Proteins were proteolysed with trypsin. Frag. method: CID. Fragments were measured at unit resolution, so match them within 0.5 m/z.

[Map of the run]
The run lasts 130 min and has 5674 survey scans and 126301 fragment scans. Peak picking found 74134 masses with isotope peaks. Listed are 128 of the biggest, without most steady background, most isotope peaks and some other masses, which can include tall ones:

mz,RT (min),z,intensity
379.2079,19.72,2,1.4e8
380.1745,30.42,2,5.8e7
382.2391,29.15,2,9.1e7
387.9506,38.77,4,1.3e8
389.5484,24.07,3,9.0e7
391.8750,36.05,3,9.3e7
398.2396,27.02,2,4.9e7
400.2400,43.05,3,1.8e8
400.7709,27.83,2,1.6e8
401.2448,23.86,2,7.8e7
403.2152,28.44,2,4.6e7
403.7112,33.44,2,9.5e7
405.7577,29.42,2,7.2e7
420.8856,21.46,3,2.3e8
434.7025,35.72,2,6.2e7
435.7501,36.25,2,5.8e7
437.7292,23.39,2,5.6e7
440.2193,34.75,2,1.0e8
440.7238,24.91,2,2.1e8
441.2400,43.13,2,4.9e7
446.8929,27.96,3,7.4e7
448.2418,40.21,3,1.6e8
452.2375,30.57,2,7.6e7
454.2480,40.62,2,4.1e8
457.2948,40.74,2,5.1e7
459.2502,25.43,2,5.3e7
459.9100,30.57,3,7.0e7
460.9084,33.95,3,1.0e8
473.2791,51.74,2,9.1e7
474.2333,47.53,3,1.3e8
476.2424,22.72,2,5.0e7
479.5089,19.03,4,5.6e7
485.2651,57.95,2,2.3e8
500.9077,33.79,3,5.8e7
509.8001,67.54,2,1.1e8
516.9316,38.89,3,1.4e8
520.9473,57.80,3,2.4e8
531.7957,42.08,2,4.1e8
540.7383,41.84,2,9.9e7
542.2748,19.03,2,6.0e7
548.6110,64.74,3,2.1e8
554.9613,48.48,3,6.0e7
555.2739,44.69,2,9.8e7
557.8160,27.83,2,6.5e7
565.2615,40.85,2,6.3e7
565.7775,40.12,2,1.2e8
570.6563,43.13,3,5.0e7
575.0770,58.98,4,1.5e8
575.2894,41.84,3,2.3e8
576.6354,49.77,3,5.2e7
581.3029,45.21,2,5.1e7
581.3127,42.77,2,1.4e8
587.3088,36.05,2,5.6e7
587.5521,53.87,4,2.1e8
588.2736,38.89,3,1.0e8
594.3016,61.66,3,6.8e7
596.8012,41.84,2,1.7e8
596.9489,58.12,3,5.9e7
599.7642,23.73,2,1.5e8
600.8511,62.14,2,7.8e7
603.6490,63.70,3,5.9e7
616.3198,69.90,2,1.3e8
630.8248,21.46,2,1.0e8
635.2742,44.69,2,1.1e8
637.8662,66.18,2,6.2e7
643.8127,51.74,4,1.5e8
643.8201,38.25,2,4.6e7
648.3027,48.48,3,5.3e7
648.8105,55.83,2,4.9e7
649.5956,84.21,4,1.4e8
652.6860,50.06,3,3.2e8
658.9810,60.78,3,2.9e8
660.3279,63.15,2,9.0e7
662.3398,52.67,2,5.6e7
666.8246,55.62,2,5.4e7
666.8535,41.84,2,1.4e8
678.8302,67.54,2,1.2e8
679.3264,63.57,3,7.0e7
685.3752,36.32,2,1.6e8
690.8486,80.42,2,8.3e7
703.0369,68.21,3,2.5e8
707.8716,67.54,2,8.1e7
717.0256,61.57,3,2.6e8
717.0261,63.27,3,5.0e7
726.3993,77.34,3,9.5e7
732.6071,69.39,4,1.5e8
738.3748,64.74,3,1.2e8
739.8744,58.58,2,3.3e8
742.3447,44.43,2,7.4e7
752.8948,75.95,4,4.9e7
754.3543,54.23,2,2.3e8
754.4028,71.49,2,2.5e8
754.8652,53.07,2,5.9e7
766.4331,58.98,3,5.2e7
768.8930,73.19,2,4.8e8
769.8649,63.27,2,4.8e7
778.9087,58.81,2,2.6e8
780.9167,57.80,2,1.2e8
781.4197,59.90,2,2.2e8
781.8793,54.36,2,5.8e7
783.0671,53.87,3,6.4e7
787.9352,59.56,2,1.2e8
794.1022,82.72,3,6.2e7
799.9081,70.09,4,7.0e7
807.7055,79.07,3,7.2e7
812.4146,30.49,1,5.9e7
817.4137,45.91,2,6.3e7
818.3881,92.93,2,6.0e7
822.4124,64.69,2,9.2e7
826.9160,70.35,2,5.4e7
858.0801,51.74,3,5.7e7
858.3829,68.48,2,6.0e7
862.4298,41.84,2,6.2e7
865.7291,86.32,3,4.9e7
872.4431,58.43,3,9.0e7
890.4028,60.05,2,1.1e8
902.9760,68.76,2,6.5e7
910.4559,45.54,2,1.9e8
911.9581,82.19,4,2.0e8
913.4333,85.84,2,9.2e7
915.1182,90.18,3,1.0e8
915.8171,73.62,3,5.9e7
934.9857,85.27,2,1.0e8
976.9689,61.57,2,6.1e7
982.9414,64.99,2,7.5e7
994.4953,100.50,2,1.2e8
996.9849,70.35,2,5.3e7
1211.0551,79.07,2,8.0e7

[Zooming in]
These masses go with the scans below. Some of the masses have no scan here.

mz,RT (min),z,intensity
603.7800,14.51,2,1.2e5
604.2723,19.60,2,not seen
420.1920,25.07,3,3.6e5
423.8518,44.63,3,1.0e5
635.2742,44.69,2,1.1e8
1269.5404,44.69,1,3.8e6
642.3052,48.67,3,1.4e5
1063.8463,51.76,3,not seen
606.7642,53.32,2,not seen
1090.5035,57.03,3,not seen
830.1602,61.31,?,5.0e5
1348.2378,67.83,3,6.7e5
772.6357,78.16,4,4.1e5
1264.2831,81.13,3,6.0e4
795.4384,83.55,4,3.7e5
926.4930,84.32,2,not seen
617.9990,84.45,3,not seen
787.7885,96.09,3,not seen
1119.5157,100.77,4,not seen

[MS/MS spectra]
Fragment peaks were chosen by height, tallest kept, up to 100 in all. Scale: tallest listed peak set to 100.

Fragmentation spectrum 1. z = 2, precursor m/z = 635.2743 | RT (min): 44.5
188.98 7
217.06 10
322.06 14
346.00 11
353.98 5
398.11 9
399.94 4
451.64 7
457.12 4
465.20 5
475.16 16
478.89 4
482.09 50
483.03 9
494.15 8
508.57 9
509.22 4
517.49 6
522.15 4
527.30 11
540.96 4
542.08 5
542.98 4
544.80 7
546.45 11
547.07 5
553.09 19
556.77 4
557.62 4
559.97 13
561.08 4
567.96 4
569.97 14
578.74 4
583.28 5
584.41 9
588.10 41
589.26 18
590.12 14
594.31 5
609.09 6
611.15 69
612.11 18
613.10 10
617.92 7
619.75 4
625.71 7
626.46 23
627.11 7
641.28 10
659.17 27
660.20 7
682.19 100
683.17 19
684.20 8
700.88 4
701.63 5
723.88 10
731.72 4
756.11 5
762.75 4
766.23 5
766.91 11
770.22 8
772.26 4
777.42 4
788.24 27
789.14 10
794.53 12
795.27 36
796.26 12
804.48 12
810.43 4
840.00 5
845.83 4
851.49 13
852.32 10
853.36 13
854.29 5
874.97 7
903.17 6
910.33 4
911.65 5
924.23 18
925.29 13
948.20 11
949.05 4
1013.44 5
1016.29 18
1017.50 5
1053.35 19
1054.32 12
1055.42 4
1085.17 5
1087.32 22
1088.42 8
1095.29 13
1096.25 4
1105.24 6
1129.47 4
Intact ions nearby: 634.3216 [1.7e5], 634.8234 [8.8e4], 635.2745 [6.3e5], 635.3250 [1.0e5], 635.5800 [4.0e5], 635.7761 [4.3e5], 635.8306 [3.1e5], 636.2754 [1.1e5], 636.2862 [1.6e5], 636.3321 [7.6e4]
Peptide: SEEELAEC(+57.02)FR
Posterior probability: 99%
Close rivals: none
Ions assigned: y2 +FR (322.06); y3 +C(+57.02) (482.09); y4 +E (611.15); y5 +A (682.19); y6 +L (795.27); y6++ (398.11); y7 +E (924.23); y8 +E (1053.35); y8++ (527.30); b2 +SE (217.06); b3 +E (346.00); b4 +E (475.16); b5 +L (588.10); b6 +A (659.17); b7 +E (788.24); b8 +C(+57.02) (948.20); b9 +F (1095.29); b4-H2O (457.12); b7-H2O (770.22); a2 (188.98); precursor-H2O++ (626.46); y3 13C (483.03); b5 13C (589.26); y4 13C (612.11); b6 13C (660.20); y5 13C (683.17); b7 13C (789.14); y6 13C (796.26); y7 13C (925.29); b8 13C (949.05); y8 13C (1054.32); b9 13C (1096.25)

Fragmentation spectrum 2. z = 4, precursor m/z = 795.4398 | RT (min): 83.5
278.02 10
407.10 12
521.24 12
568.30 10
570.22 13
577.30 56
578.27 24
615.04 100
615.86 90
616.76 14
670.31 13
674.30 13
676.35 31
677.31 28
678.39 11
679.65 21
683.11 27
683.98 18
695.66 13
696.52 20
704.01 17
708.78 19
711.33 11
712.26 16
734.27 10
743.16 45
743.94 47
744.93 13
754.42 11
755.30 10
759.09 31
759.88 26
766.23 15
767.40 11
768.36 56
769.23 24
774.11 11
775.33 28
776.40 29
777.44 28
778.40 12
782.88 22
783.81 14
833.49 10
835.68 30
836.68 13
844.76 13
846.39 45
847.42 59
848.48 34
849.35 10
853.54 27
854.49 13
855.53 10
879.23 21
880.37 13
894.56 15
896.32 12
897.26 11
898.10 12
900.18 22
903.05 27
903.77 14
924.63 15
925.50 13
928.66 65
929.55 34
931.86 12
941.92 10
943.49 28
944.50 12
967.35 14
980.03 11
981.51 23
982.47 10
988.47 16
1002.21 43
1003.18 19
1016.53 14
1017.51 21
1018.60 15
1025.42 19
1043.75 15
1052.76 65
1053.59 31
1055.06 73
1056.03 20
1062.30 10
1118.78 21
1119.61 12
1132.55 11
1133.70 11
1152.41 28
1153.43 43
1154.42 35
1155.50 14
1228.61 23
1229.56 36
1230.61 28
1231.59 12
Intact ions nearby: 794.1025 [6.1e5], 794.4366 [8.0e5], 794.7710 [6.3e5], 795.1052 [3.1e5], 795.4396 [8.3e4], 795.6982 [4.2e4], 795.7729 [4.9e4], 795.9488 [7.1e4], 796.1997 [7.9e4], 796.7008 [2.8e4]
Peptide: DPHLHIPMYLLLGNLAFVDALLSSSVTLK selected as M+1
Posterior probability: 40%
Close rivals: none
Ions assigned: y18++ (924.63); b22++ (1229.56)

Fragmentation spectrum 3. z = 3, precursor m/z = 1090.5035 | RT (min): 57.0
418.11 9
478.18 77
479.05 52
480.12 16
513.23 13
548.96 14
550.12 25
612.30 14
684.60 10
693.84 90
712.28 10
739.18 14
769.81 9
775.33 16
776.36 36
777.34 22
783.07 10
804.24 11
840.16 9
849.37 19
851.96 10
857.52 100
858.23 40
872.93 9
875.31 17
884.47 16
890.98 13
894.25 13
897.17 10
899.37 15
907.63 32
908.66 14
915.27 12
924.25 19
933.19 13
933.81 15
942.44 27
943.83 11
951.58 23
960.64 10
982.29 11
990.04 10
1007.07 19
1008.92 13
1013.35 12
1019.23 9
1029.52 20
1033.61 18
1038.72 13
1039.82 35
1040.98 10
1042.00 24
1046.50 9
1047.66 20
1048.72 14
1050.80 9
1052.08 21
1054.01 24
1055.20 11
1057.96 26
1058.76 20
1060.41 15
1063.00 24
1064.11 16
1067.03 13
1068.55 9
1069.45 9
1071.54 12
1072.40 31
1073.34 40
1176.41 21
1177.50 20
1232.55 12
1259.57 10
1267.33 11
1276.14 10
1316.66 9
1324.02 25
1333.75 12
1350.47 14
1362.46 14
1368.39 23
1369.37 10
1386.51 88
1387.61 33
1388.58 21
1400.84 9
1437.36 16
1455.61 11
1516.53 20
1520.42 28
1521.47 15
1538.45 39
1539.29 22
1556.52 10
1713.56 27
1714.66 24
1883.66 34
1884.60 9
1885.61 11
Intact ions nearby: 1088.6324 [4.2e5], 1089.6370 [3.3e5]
Peptide: RSNS(+79.97)VDTGPSSSLSTPTEPLSPTSSLGEERN
Posterior probability: 40%
Close rivals: RS(+79.97)NSVDTGPSSSLSTPTEPLSPTSSLGEERN 40%
Ions assigned (best match): y3 +ERN (418.11); y7 (804.24); y11 (1176.41); y13 +PL (1386.51); y13++ (693.84); y16 +PTE (1713.56); y16++ (857.52); y17++ +T (907.63); y18++ +S (951.58); b6 (739.18); b7 +T (840.16); b8 +G (897.17); b13 (1368.39); b13++ (684.60); b14 +S (1455.61); b15 +T (1556.52); b18 +PTE (1883.66); b20++ +PL (1047.66); b26++ (1333.75); b27++ +G (1362.46); y10-NH3 (1072.40); b13-H2O (1350.47); b14-H2O (1437.36); b15-H2O++ (769.81); b21-H3PO4++ (1042.00); b30-H3PO4++ (1520.42); b18++ or y18-H2O++ (942.44); precursor-H3PO4+++ (1057.96); y11 13C (1177.50); b13 13C (1369.37); y13 13C (1387.61); y16 13C (1714.66); b18 13C (1884.60)

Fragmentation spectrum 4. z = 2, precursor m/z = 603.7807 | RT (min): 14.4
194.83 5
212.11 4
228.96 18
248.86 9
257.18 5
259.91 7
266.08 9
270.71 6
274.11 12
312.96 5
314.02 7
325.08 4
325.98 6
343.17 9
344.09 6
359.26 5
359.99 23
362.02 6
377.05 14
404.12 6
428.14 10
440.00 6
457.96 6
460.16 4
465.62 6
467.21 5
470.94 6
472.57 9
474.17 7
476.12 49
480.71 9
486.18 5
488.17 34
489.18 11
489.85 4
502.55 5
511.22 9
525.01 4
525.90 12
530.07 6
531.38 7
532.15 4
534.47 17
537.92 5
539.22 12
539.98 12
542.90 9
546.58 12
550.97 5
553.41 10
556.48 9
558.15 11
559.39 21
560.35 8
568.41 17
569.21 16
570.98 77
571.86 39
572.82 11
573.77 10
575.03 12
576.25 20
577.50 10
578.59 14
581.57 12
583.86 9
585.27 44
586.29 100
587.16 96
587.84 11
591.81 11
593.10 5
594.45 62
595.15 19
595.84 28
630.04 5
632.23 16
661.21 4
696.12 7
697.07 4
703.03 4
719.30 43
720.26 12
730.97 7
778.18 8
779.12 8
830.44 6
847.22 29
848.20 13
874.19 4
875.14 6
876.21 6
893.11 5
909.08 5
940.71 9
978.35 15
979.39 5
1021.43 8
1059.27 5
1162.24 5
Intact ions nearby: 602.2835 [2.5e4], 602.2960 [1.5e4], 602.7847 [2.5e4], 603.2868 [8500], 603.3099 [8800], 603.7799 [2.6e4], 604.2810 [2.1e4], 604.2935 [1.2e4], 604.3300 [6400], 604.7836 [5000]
Peptide: NNMQSGVNNTK
Posterior probability: 99%
Close rivals: none
Ions assigned: y3 +NTK (362.02); y4 +N (476.12); y6 +GV (632.23); y7 +S (719.30); y8 +Q (847.22); y9 +M (978.35); y10++ +N (546.58); b2 +NN (228.96); b3 +M (359.99); b4 +Q (488.17); b5 +S (575.03); a4 (460.16); y5-NH3 or b5-NH3 (558.15); precursor-H2O++ (594.45); b4 13C (489.18); y7 13C (720.26); y8 13C (848.20); y9 13C (979.39)

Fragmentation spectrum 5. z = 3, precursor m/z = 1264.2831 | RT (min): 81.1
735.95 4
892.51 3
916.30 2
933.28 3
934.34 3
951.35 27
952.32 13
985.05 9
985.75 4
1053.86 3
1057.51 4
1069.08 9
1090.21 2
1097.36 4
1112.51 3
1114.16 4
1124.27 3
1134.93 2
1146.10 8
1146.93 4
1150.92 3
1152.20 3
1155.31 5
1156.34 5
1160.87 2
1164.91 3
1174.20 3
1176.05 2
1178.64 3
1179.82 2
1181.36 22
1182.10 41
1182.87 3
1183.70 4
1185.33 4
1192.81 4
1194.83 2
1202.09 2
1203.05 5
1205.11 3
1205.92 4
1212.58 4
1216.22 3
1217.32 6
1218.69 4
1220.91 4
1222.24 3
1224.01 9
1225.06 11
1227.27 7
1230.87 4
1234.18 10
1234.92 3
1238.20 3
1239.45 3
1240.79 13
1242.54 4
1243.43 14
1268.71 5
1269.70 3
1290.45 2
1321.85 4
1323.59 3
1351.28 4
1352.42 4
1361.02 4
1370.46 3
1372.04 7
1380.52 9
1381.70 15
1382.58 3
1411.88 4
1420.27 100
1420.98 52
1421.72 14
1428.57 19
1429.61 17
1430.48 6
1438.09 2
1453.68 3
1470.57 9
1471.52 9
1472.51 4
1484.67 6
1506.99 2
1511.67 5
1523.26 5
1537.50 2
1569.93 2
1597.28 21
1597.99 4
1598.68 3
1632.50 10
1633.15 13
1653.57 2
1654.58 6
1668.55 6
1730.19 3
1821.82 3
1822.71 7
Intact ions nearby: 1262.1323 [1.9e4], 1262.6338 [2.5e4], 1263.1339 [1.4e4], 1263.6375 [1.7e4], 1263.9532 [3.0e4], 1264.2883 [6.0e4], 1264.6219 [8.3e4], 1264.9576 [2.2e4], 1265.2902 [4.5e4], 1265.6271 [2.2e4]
Peptide: GVSSPVAGPAQPPPWPQ(+0.98)PAPWSQPAFYDSSEQIASR
Posterior probability: 65%
Close rivals: GVSSPVAGPAQPPPWPQPAPWSQPAFYDSSEQIASR selected as M+1 15%
Ions assigned (best match): y10 (1155.31); y13 +PAF (1470.57); y14 +Q (1598.68); y17++ +PWS (985.05); y19++ +PA (1069.08); y21++ +PQ(+0.98) (1182.10); y23++ +PW (1323.59); y24++ +P (1372.04); y25++ +P (1420.27); y26++ +Q (1484.67); y29++ +GPA (1597.28); y30++ +A (1633.15); b11 (951.35); b14 +PPP (1242.54); b15 +W (1428.57); b17 +PQ(+0.98) (1654.58); b19 +PA (1822.71); b11 13C (952.32); b15 13C (1429.61); y13 13C (1471.52)

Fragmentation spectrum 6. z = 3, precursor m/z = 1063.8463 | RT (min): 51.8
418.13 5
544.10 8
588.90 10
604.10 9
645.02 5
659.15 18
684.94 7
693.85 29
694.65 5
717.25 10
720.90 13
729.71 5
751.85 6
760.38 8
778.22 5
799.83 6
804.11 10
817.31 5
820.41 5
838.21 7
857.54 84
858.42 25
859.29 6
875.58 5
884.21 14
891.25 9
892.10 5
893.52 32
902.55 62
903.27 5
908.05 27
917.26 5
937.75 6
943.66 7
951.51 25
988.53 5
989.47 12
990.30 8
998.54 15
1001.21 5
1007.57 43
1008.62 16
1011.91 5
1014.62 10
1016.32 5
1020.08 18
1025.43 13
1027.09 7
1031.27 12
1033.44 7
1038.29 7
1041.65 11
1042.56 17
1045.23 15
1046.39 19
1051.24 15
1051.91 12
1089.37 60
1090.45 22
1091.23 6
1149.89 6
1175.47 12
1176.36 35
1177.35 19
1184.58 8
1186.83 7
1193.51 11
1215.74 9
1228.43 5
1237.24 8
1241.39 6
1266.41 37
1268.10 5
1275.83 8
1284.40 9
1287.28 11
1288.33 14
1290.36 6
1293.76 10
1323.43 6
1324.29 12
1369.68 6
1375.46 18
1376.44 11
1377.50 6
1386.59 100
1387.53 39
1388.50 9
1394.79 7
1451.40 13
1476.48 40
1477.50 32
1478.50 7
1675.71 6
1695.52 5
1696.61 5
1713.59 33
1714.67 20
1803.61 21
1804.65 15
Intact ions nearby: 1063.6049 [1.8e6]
Peptide: RSNSVDTGPSSSLSTPTEPLSPTSSLGEERN
Posterior probability: 99%
Close rivals: none
Ions assigned: y3 +ERN (418.13); y5 +GE (604.10); y6 +L (717.25); y7 +S (804.11); y8 +S (891.25); y10 +PT (1089.37); y11 +S (1176.36); y11++ (588.90); y13++ +PL (693.85); y16 +PTE (1713.59); y16++ (857.54); y17++ +T (908.05); y18++ +S (951.51); y20++ +SL (1051.91); y23++ +PSS (1186.83); y24++ +G (1215.74); y25++ +T (1266.41); y26++ +D (1323.43); b5 (544.10); b6 +D (659.15); b8 +TG (817.31); b10 +PS (1001.21); b12 +SS (1175.47); b13 +L (1288.33); b14 +S (1375.46); b15 +T (1476.48); b18 +PTE (1803.61); b18++ (902.55); b20++ +PL (1007.57); b23++ +SPT (1149.89); b24++ +S (1193.51); b26++ +SL (1293.76); b29++ +GEE (1451.40); y15-H2O++ (799.83); b15-H2O++ (729.71); b16-H2O++ (778.22); b18-H2O++ (893.52); b20-H2O++ (998.54); b24-H2O++ (1184.58); y13 or b28++ (1386.59); y8 13C (892.10); y10 13C (1090.45); y11 13C (1177.35); b14 13C (1376.44); b15 13C (1477.50); y16 13C (1714.67); b18 13C (1804.65)

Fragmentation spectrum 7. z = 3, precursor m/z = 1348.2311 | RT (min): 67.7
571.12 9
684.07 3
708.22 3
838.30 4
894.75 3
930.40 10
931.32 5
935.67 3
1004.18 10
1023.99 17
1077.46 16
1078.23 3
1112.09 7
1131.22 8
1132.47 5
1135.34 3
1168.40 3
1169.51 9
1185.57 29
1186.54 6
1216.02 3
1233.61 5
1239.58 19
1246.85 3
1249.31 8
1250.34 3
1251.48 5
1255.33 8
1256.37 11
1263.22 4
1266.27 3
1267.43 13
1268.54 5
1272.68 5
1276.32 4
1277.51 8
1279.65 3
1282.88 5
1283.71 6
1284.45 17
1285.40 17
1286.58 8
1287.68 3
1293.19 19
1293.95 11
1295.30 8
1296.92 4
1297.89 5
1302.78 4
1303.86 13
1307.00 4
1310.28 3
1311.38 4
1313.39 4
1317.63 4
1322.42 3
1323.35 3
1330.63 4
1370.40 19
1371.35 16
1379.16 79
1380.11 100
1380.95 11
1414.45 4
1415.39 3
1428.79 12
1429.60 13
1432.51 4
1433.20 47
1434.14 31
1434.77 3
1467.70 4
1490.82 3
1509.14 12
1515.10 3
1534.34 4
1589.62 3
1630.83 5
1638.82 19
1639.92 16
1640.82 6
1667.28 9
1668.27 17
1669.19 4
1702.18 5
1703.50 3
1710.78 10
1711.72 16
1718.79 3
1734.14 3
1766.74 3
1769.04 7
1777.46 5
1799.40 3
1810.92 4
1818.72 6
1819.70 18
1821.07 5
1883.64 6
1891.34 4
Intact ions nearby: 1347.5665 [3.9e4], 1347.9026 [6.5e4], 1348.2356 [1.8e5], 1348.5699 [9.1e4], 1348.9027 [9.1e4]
Peptide: YIQTDSGPYC(+57.02)VPC(+57.02)YDNTFAN(+0.98)TC(+57.02)AEC(+57.02)QQ(+0.98)LIGHDSR
Posterior probability: 15%
Close rivals: YIQTDSGPYC(+57.02)VPC(+57.02)YDNTFAN(+0.98)TC(+57.02)AEC(+57.02)Q(+0.98)QLIGHDSR 15%; YIQTDSGPYC(+57.02)VPC(+57.02)YDN(+0.98)TFANTC(+57.02)AEC(+57.02)QQ(+0.98)LIGHDSR 10%; YIQTDSGPYC(+57.02)VPC(+57.02)YDN(+0.98)TFANTC(+57.02)AEC(+57.02)QQLIGHDSR selected as M+1 10%
Ions assigned (best match): y5 (571.12); y21++ (1251.48); y23++ +PC(+57.02) (1380.11); y24++ +V (1429.60); y28++ (1668.27); y29++ +S (1711.72); y32+++ +QTD (1256.37); b6 (708.22); b10 (1185.57); b11 +V (1284.45); b32++ (1891.34); b10-NH3 (1168.40); b11-NH3 (1267.43); b15 or y31++ (1819.70); b10 13C (1186.54); b11-NH3 13C (1268.54); b11 13C (1285.40)

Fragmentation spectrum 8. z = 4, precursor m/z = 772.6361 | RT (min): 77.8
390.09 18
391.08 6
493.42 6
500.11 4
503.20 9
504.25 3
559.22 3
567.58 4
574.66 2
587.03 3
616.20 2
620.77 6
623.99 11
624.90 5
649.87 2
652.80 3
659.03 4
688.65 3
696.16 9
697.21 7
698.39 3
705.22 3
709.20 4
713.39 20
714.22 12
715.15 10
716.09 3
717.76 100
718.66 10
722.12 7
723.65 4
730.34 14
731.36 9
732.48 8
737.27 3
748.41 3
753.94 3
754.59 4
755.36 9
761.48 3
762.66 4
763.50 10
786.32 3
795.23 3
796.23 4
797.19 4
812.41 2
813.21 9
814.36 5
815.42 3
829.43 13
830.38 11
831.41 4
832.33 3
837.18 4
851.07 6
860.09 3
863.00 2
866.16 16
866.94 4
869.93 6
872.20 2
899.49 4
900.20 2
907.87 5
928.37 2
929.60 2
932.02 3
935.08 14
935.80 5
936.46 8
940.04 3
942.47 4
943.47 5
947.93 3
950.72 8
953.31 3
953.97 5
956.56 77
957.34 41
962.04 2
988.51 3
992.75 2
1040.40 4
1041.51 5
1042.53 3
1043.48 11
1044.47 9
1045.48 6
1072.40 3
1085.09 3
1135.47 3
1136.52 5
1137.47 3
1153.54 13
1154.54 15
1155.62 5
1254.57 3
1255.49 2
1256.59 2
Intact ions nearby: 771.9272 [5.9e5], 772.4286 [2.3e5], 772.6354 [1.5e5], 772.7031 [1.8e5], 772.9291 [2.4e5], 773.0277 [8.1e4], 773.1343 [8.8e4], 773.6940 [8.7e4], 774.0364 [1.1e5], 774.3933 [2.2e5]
Peptide: M(+15.99)DSLLIAGQINTYC(+57.02)QNIKEFTAQNLGK selected as M+1
Posterior probability: 20%
Close rivals: M(+15.99)DSLLIAGQINTYC(+57.02)QN(+0.98)IKEFTAQNLGK 10%
Ions assigned (best match): y7-H2O (713.39); b11-H2O (1154.54); y7-H2O 13C (714.22)

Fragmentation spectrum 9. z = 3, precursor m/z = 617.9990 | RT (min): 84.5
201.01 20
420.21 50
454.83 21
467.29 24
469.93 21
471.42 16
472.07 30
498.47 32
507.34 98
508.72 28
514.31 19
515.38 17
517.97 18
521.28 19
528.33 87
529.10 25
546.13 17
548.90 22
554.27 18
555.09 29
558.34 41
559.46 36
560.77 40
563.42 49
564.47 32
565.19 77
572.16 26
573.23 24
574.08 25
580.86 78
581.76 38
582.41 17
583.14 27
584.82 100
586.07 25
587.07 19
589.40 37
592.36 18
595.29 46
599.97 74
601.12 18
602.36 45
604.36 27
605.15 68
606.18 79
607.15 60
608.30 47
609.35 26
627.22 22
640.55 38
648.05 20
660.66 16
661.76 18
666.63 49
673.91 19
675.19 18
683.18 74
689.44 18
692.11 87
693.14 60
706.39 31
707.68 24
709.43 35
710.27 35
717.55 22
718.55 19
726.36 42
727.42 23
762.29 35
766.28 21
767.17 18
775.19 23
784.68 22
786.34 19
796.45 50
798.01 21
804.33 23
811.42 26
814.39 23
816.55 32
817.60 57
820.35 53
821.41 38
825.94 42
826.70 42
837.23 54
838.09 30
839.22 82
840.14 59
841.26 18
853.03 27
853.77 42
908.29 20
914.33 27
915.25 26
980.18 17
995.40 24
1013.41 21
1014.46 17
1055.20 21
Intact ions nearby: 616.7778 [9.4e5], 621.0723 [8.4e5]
Peptide: LVSTLLVMGVFSDEDVK
Posterior probability: 99%
Close rivals: none
Ions assigned: y5 (605.15); y6 +S (692.11); y7 +F (839.22); y8++ +V (469.93); y9 +G (995.40); y15++ (820.35); b5 (514.31); b6 +L (627.22); b9 +VMG (914.33); b10 +V (1013.41); b10++ (507.34); b11++ +F (580.86); b16++ (853.77); y6-NH3 (675.19); y7++ or b8-H2O++ (420.21); y9++ or b10-H2O++ (498.47); b7 or y13++ (726.36); b10 13C (1014.46)

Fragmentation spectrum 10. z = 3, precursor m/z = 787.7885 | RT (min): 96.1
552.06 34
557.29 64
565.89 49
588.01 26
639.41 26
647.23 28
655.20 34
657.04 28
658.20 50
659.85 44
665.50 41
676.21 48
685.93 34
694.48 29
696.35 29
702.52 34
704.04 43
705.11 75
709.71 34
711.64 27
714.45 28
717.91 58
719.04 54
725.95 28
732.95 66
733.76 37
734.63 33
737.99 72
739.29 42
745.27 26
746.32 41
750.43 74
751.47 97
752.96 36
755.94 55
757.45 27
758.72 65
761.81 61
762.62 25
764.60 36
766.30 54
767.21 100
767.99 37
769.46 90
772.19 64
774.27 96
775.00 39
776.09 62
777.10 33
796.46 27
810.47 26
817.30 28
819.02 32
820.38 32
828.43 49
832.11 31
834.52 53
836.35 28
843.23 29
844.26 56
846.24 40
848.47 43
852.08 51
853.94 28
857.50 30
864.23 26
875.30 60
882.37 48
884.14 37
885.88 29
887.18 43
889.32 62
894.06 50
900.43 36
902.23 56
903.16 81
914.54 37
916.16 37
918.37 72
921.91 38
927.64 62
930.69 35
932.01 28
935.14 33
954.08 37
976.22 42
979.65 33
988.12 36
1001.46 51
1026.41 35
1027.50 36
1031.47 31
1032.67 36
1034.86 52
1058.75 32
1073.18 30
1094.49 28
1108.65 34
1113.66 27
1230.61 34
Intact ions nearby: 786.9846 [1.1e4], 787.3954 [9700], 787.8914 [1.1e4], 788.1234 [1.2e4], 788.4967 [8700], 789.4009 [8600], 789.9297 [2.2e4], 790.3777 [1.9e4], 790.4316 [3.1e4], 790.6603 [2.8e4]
Peptide: LPGLESVDHYPILVAVTGILVR
Posterior probability: 90%
Close rivals: none
Ions assigned: y5 (557.29); y7 +VT (757.45); y8 +A (828.43); y9 +V (927.64); y14++ (776.09); b7 (696.35); b17++ (903.16); b19++ +GI (988.12); y8-H2O (810.47); b13++ or y20+++ (717.91); b21++ or b10-NH3 (1094.49)

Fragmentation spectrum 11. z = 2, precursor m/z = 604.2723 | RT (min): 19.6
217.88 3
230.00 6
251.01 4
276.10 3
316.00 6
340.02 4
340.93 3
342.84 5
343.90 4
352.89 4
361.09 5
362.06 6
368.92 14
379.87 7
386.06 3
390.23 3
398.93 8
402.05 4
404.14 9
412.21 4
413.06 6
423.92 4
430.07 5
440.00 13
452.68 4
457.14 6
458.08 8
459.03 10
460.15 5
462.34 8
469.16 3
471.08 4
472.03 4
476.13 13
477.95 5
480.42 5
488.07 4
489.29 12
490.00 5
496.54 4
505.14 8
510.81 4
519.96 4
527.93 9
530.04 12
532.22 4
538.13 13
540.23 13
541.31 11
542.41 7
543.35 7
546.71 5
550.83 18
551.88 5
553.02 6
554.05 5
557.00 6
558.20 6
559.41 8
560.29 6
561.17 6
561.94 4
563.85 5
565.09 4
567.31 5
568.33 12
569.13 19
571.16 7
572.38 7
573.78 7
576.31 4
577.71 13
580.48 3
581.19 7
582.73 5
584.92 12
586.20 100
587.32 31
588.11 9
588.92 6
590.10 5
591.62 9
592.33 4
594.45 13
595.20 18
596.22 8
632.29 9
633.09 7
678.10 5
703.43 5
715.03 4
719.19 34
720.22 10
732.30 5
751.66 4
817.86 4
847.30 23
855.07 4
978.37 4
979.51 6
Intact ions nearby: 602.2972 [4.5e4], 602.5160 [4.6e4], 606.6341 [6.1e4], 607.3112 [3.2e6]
Against scan 4, the neutral mass is about 0.98 Da heavier. Recurring here: scan 4's y3, y4, y6, y7, y8 and y9.
Peptide: N(+0.98)NMQSGVNNTK
Posterior probability: 65%
Close rivals: NN(+0.98)MQSGVNNTK 30%
Ions assigned (best match): y3 +NTK (362.06); y4 +N (476.13); y6 +GV (632.29); y7 +S (719.19); y8 +Q (847.30); y9 +M (978.37); b2 +N(+0.98)N (230.00); b3 +M (361.09); b7 (732.30); y4-NH3 (459.03); b4-H2O (471.08); b4-NH3 (472.03); precursor-H2O++ (595.20); y7 13C (720.22)

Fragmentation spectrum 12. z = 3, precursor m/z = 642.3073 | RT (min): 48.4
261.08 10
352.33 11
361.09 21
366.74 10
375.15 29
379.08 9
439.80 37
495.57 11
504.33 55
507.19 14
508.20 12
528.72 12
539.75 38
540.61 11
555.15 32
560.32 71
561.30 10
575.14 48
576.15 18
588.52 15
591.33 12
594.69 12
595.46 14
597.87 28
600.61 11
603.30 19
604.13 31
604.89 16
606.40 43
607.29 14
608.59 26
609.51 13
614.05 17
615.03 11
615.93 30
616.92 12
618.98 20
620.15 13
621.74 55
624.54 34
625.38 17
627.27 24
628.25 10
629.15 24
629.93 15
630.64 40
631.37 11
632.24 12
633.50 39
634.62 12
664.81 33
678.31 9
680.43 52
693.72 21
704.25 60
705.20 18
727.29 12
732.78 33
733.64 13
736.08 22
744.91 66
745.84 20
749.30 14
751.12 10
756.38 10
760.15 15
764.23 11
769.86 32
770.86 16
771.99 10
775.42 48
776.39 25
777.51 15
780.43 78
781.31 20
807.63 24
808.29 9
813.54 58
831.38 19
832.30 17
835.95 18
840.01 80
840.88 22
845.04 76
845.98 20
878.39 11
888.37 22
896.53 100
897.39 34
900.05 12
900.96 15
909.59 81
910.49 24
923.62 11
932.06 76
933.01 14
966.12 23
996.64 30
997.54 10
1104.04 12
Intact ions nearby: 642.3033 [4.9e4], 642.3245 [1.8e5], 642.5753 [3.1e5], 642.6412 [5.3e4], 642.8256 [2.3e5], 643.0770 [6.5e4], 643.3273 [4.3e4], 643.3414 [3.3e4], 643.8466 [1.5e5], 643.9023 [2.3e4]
Peptide: EGTSSAGSLDSSAAGSVAVGSK
Posterior probability: 90%
Close rivals: none
Ions assigned: y6 (560.32); y8 +GS (704.25); y9 +A (775.42); b4 (375.15); b17++ or y17++ (732.78); y6 13C (561.30); y8 13C (705.20); y9 13C (776.39)

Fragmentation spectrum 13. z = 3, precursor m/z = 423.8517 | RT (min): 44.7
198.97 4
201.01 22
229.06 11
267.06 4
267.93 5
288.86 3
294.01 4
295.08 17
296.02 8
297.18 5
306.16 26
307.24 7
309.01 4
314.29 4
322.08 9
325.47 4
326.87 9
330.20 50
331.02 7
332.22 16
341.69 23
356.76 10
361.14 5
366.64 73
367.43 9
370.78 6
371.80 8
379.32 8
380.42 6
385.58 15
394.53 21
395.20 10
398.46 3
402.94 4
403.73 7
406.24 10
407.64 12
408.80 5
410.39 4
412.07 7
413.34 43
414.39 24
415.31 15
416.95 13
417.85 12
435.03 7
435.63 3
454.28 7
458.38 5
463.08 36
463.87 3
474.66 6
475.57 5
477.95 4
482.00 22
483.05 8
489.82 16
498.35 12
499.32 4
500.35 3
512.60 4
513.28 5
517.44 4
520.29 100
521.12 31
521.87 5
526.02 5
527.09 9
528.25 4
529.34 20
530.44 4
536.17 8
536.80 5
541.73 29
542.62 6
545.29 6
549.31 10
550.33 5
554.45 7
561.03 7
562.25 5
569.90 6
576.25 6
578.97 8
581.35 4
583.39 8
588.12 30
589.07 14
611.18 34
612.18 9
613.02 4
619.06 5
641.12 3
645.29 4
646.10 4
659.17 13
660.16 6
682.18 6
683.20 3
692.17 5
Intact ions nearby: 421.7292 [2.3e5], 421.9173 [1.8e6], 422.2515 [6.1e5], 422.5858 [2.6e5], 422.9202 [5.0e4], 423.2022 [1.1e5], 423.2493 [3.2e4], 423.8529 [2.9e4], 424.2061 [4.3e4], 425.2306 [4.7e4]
The same neutral mass as scan 1, in a different charge state and at about the same time. The peaks in common include that scan's b5, b6, y2, y3, y4, y5 and y8++.
Peptide: SEEELAEC(+57.02)FR
Posterior probability: 99%
Close rivals: none
Ions assigned: y2 +FR (322.08); y3 +C(+57.02) (482.00); y4 +E (611.18); y4++ (306.16); y5 +A (682.18); y5++ (341.69); y7++ +EL (463.08); y8++ +E (527.09); b5 (588.12); b6 +A (659.17); b6++ (330.20); b7++ +E (394.53); y3 13C (483.05); b5 13C (589.07); y4 13C (612.18); b6 13C (660.16)

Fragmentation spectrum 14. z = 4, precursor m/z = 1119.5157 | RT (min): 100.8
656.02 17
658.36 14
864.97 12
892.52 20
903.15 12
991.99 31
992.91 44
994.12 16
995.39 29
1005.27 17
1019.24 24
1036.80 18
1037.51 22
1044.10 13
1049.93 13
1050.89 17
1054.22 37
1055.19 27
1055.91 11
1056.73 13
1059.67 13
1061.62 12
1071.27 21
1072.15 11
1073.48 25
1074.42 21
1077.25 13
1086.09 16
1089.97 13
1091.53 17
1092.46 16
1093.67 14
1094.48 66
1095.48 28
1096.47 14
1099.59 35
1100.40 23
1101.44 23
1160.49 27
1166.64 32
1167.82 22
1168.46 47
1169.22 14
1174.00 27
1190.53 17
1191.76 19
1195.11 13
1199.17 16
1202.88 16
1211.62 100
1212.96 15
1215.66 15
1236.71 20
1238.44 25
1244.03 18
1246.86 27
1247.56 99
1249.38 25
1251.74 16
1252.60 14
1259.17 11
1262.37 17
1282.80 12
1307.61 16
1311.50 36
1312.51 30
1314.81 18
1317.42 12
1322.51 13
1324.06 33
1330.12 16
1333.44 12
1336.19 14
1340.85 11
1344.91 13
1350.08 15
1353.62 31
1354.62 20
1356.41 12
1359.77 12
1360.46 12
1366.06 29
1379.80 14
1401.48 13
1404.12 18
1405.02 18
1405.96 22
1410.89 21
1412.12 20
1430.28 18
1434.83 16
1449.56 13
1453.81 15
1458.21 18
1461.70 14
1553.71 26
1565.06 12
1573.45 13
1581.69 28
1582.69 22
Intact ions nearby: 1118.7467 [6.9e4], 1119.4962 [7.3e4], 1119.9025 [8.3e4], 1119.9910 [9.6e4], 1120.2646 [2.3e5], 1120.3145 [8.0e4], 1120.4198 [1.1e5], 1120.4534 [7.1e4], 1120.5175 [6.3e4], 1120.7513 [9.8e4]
Peptide: TSVSEMLETLSDDDFVNVASFNSNAQDVSC(+57.02)FQHLVQAN(+0.98)VR
Posterior probability: 15%
Close rivals: TSVSEMLETLSDDDFVNVASFNSNAQDVSC(+57.02)FQHLVQ(+0.98)ANVR 10%; TSVSEMLETLSDDDFVNVASFNSNAQDVSC(+57.02)FQ(+0.98)HLVQANVR 10%; TSVSEMLETLSDDDFVNVASFNSN(+0.98)AQDVSC(+57.02)FQHLVQANVR 5%
Ions assigned (best match): y19++ (1094.48); y20++ +F (1168.46); y21++ +S (1211.62); y22++ +A (1247.56); y24++ +NV (1353.62); y31+++ (1166.64); b10 (1091.53); b18++ (991.99); b20++ +AS (1071.27); b10-H2O (1073.48); b10-H2O 13C (1074.42)

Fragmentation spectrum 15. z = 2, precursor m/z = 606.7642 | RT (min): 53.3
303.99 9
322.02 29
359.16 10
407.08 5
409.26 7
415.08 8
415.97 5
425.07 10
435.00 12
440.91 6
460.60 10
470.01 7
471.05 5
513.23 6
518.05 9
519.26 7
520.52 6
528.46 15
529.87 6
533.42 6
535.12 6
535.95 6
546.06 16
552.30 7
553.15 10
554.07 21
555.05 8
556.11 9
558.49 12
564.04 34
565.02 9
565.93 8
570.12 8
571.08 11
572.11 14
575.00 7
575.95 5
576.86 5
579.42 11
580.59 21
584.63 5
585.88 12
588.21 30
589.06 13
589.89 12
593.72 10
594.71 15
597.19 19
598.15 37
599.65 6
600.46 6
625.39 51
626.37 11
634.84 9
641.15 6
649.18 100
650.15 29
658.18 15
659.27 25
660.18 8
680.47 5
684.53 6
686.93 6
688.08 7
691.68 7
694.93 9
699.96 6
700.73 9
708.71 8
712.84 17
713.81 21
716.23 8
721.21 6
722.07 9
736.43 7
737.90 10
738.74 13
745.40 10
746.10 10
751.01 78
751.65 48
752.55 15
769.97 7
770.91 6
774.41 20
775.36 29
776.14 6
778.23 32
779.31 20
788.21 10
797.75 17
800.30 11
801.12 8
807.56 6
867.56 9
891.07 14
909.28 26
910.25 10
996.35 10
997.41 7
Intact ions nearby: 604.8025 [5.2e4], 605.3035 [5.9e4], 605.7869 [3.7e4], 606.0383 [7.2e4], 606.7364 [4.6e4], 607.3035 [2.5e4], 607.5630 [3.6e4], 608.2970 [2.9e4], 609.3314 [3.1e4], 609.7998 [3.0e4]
Against scan 13, this peptide measures about 57.02 Da lighter. Shared peaks include scan 13's b5, b6 and y2. Moved by the same mass: that scan's y3 to 425.07, y4 to 554.07, y5 to 625.39.
Peptide: SEEELAECFR
Posterior probability: 99%
Close rivals: none
Ions assigned: y2 +FR (322.02); y3 +C (425.07); y4 +E (554.07); y5 +A (625.39); y7 +EL (867.56); y8 +E (996.35); b5 (588.21); b6 +A (659.27); b7 +E (788.21); y3-H2O (407.08); y6-NH3 (721.21); b5-H2O (570.12); b6-H2O (641.15); precursor-H2O++ (598.15); y4 13C (555.05); b5 13C (589.06); y5 13C (626.37); b6 13C (660.18); y8 13C (997.41)

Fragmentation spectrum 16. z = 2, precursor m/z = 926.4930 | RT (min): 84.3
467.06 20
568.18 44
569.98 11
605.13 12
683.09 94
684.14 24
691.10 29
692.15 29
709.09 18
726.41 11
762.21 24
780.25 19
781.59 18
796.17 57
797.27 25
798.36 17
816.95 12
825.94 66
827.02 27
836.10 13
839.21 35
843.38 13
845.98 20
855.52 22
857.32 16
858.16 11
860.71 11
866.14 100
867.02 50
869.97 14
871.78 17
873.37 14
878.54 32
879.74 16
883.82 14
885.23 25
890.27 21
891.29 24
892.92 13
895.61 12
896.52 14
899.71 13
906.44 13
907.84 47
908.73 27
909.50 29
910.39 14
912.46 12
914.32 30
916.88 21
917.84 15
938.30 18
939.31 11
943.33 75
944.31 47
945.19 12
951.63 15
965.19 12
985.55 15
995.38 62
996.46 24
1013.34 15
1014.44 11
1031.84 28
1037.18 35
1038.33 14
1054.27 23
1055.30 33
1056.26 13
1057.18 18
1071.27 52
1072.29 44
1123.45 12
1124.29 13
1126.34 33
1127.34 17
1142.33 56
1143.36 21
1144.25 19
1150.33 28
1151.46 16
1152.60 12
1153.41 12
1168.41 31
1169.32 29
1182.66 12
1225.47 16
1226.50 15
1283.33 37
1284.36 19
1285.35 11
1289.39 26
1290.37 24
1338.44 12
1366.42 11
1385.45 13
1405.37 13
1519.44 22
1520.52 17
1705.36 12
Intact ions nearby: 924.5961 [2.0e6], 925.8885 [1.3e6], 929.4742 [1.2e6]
Same neutral mass as scan 9, in a different charge state and at about the same time. Shared peaks include that scan's b9, y5, y6, y7 and y9.
Peptide: LVSTLLVMGVFSDEDVK
Posterior probability: 90%
Close rivals: none
Ions assigned: y5 (605.13); y6 +S (692.15); y7 +F (839.21); y8 +V (938.30); y9 +G (995.38); y10 +M (1126.34); y11 +V (1225.47); y12 +L (1338.44); y16++ (869.97); b8 (857.32); b9 +G (914.32); b7 or y13++ (726.41); y8 13C (939.31); y9 13C (996.46); y10 13C (1127.34); y11 13C (1226.50)

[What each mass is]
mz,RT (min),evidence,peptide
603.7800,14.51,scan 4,NNMQSGVNNTK
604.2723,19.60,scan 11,N(+0.98)NMQSGVNNTK (site uncertain)
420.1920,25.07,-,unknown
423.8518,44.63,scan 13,SEEELAEC(+57.02)FR
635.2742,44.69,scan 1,SEEELAEC(+57.02)FR
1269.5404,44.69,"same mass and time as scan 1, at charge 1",SEEELAEC(+57.02)FR
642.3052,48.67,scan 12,EGTSSAGSLDSSAAGSVAVGSK
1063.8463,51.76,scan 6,RSNSVDTGPSSSLSTPTEPLSPTSSLGEERN
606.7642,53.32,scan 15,SEEELAECFR
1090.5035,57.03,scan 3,RSNS(+79.97)VDTGPSSSLSTPTEPLSPTSSLGEERN (only a guess)
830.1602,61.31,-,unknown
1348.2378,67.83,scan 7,YIQTDSGPYC(+57.02)VPC(+57.02)YDNTFAN(+0.98)TC(+57.02)AEC(+57.02)QQ(+0.98)LIGHDSR (only a guess)
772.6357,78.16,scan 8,M(+15.99)DSLLIAGQINTYC(+57.02)QNIKEFTAQNLGK selected as M+1 (only a guess)
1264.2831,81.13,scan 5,GVSSPVAGPAQPPPWPQ(+0.98)PAPWSQPAFYDSSEQIASR (uncertain)
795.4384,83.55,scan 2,DPHLHIPMYLLLGNLAFVDALLSSSVTLK selected as M+1 (only a guess)
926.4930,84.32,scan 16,LVSTLLVMGVFSDEDVK
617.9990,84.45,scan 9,LVSTLLVMGVFSDEDVK
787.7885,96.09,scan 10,LPGLESVDHYPILVAVTGILVR
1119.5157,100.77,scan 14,TSVSEMLETLSDDDFVNVASFNSNAQDVSC(+57.02)FQHLVQAN(+0.98)VR (only a guess)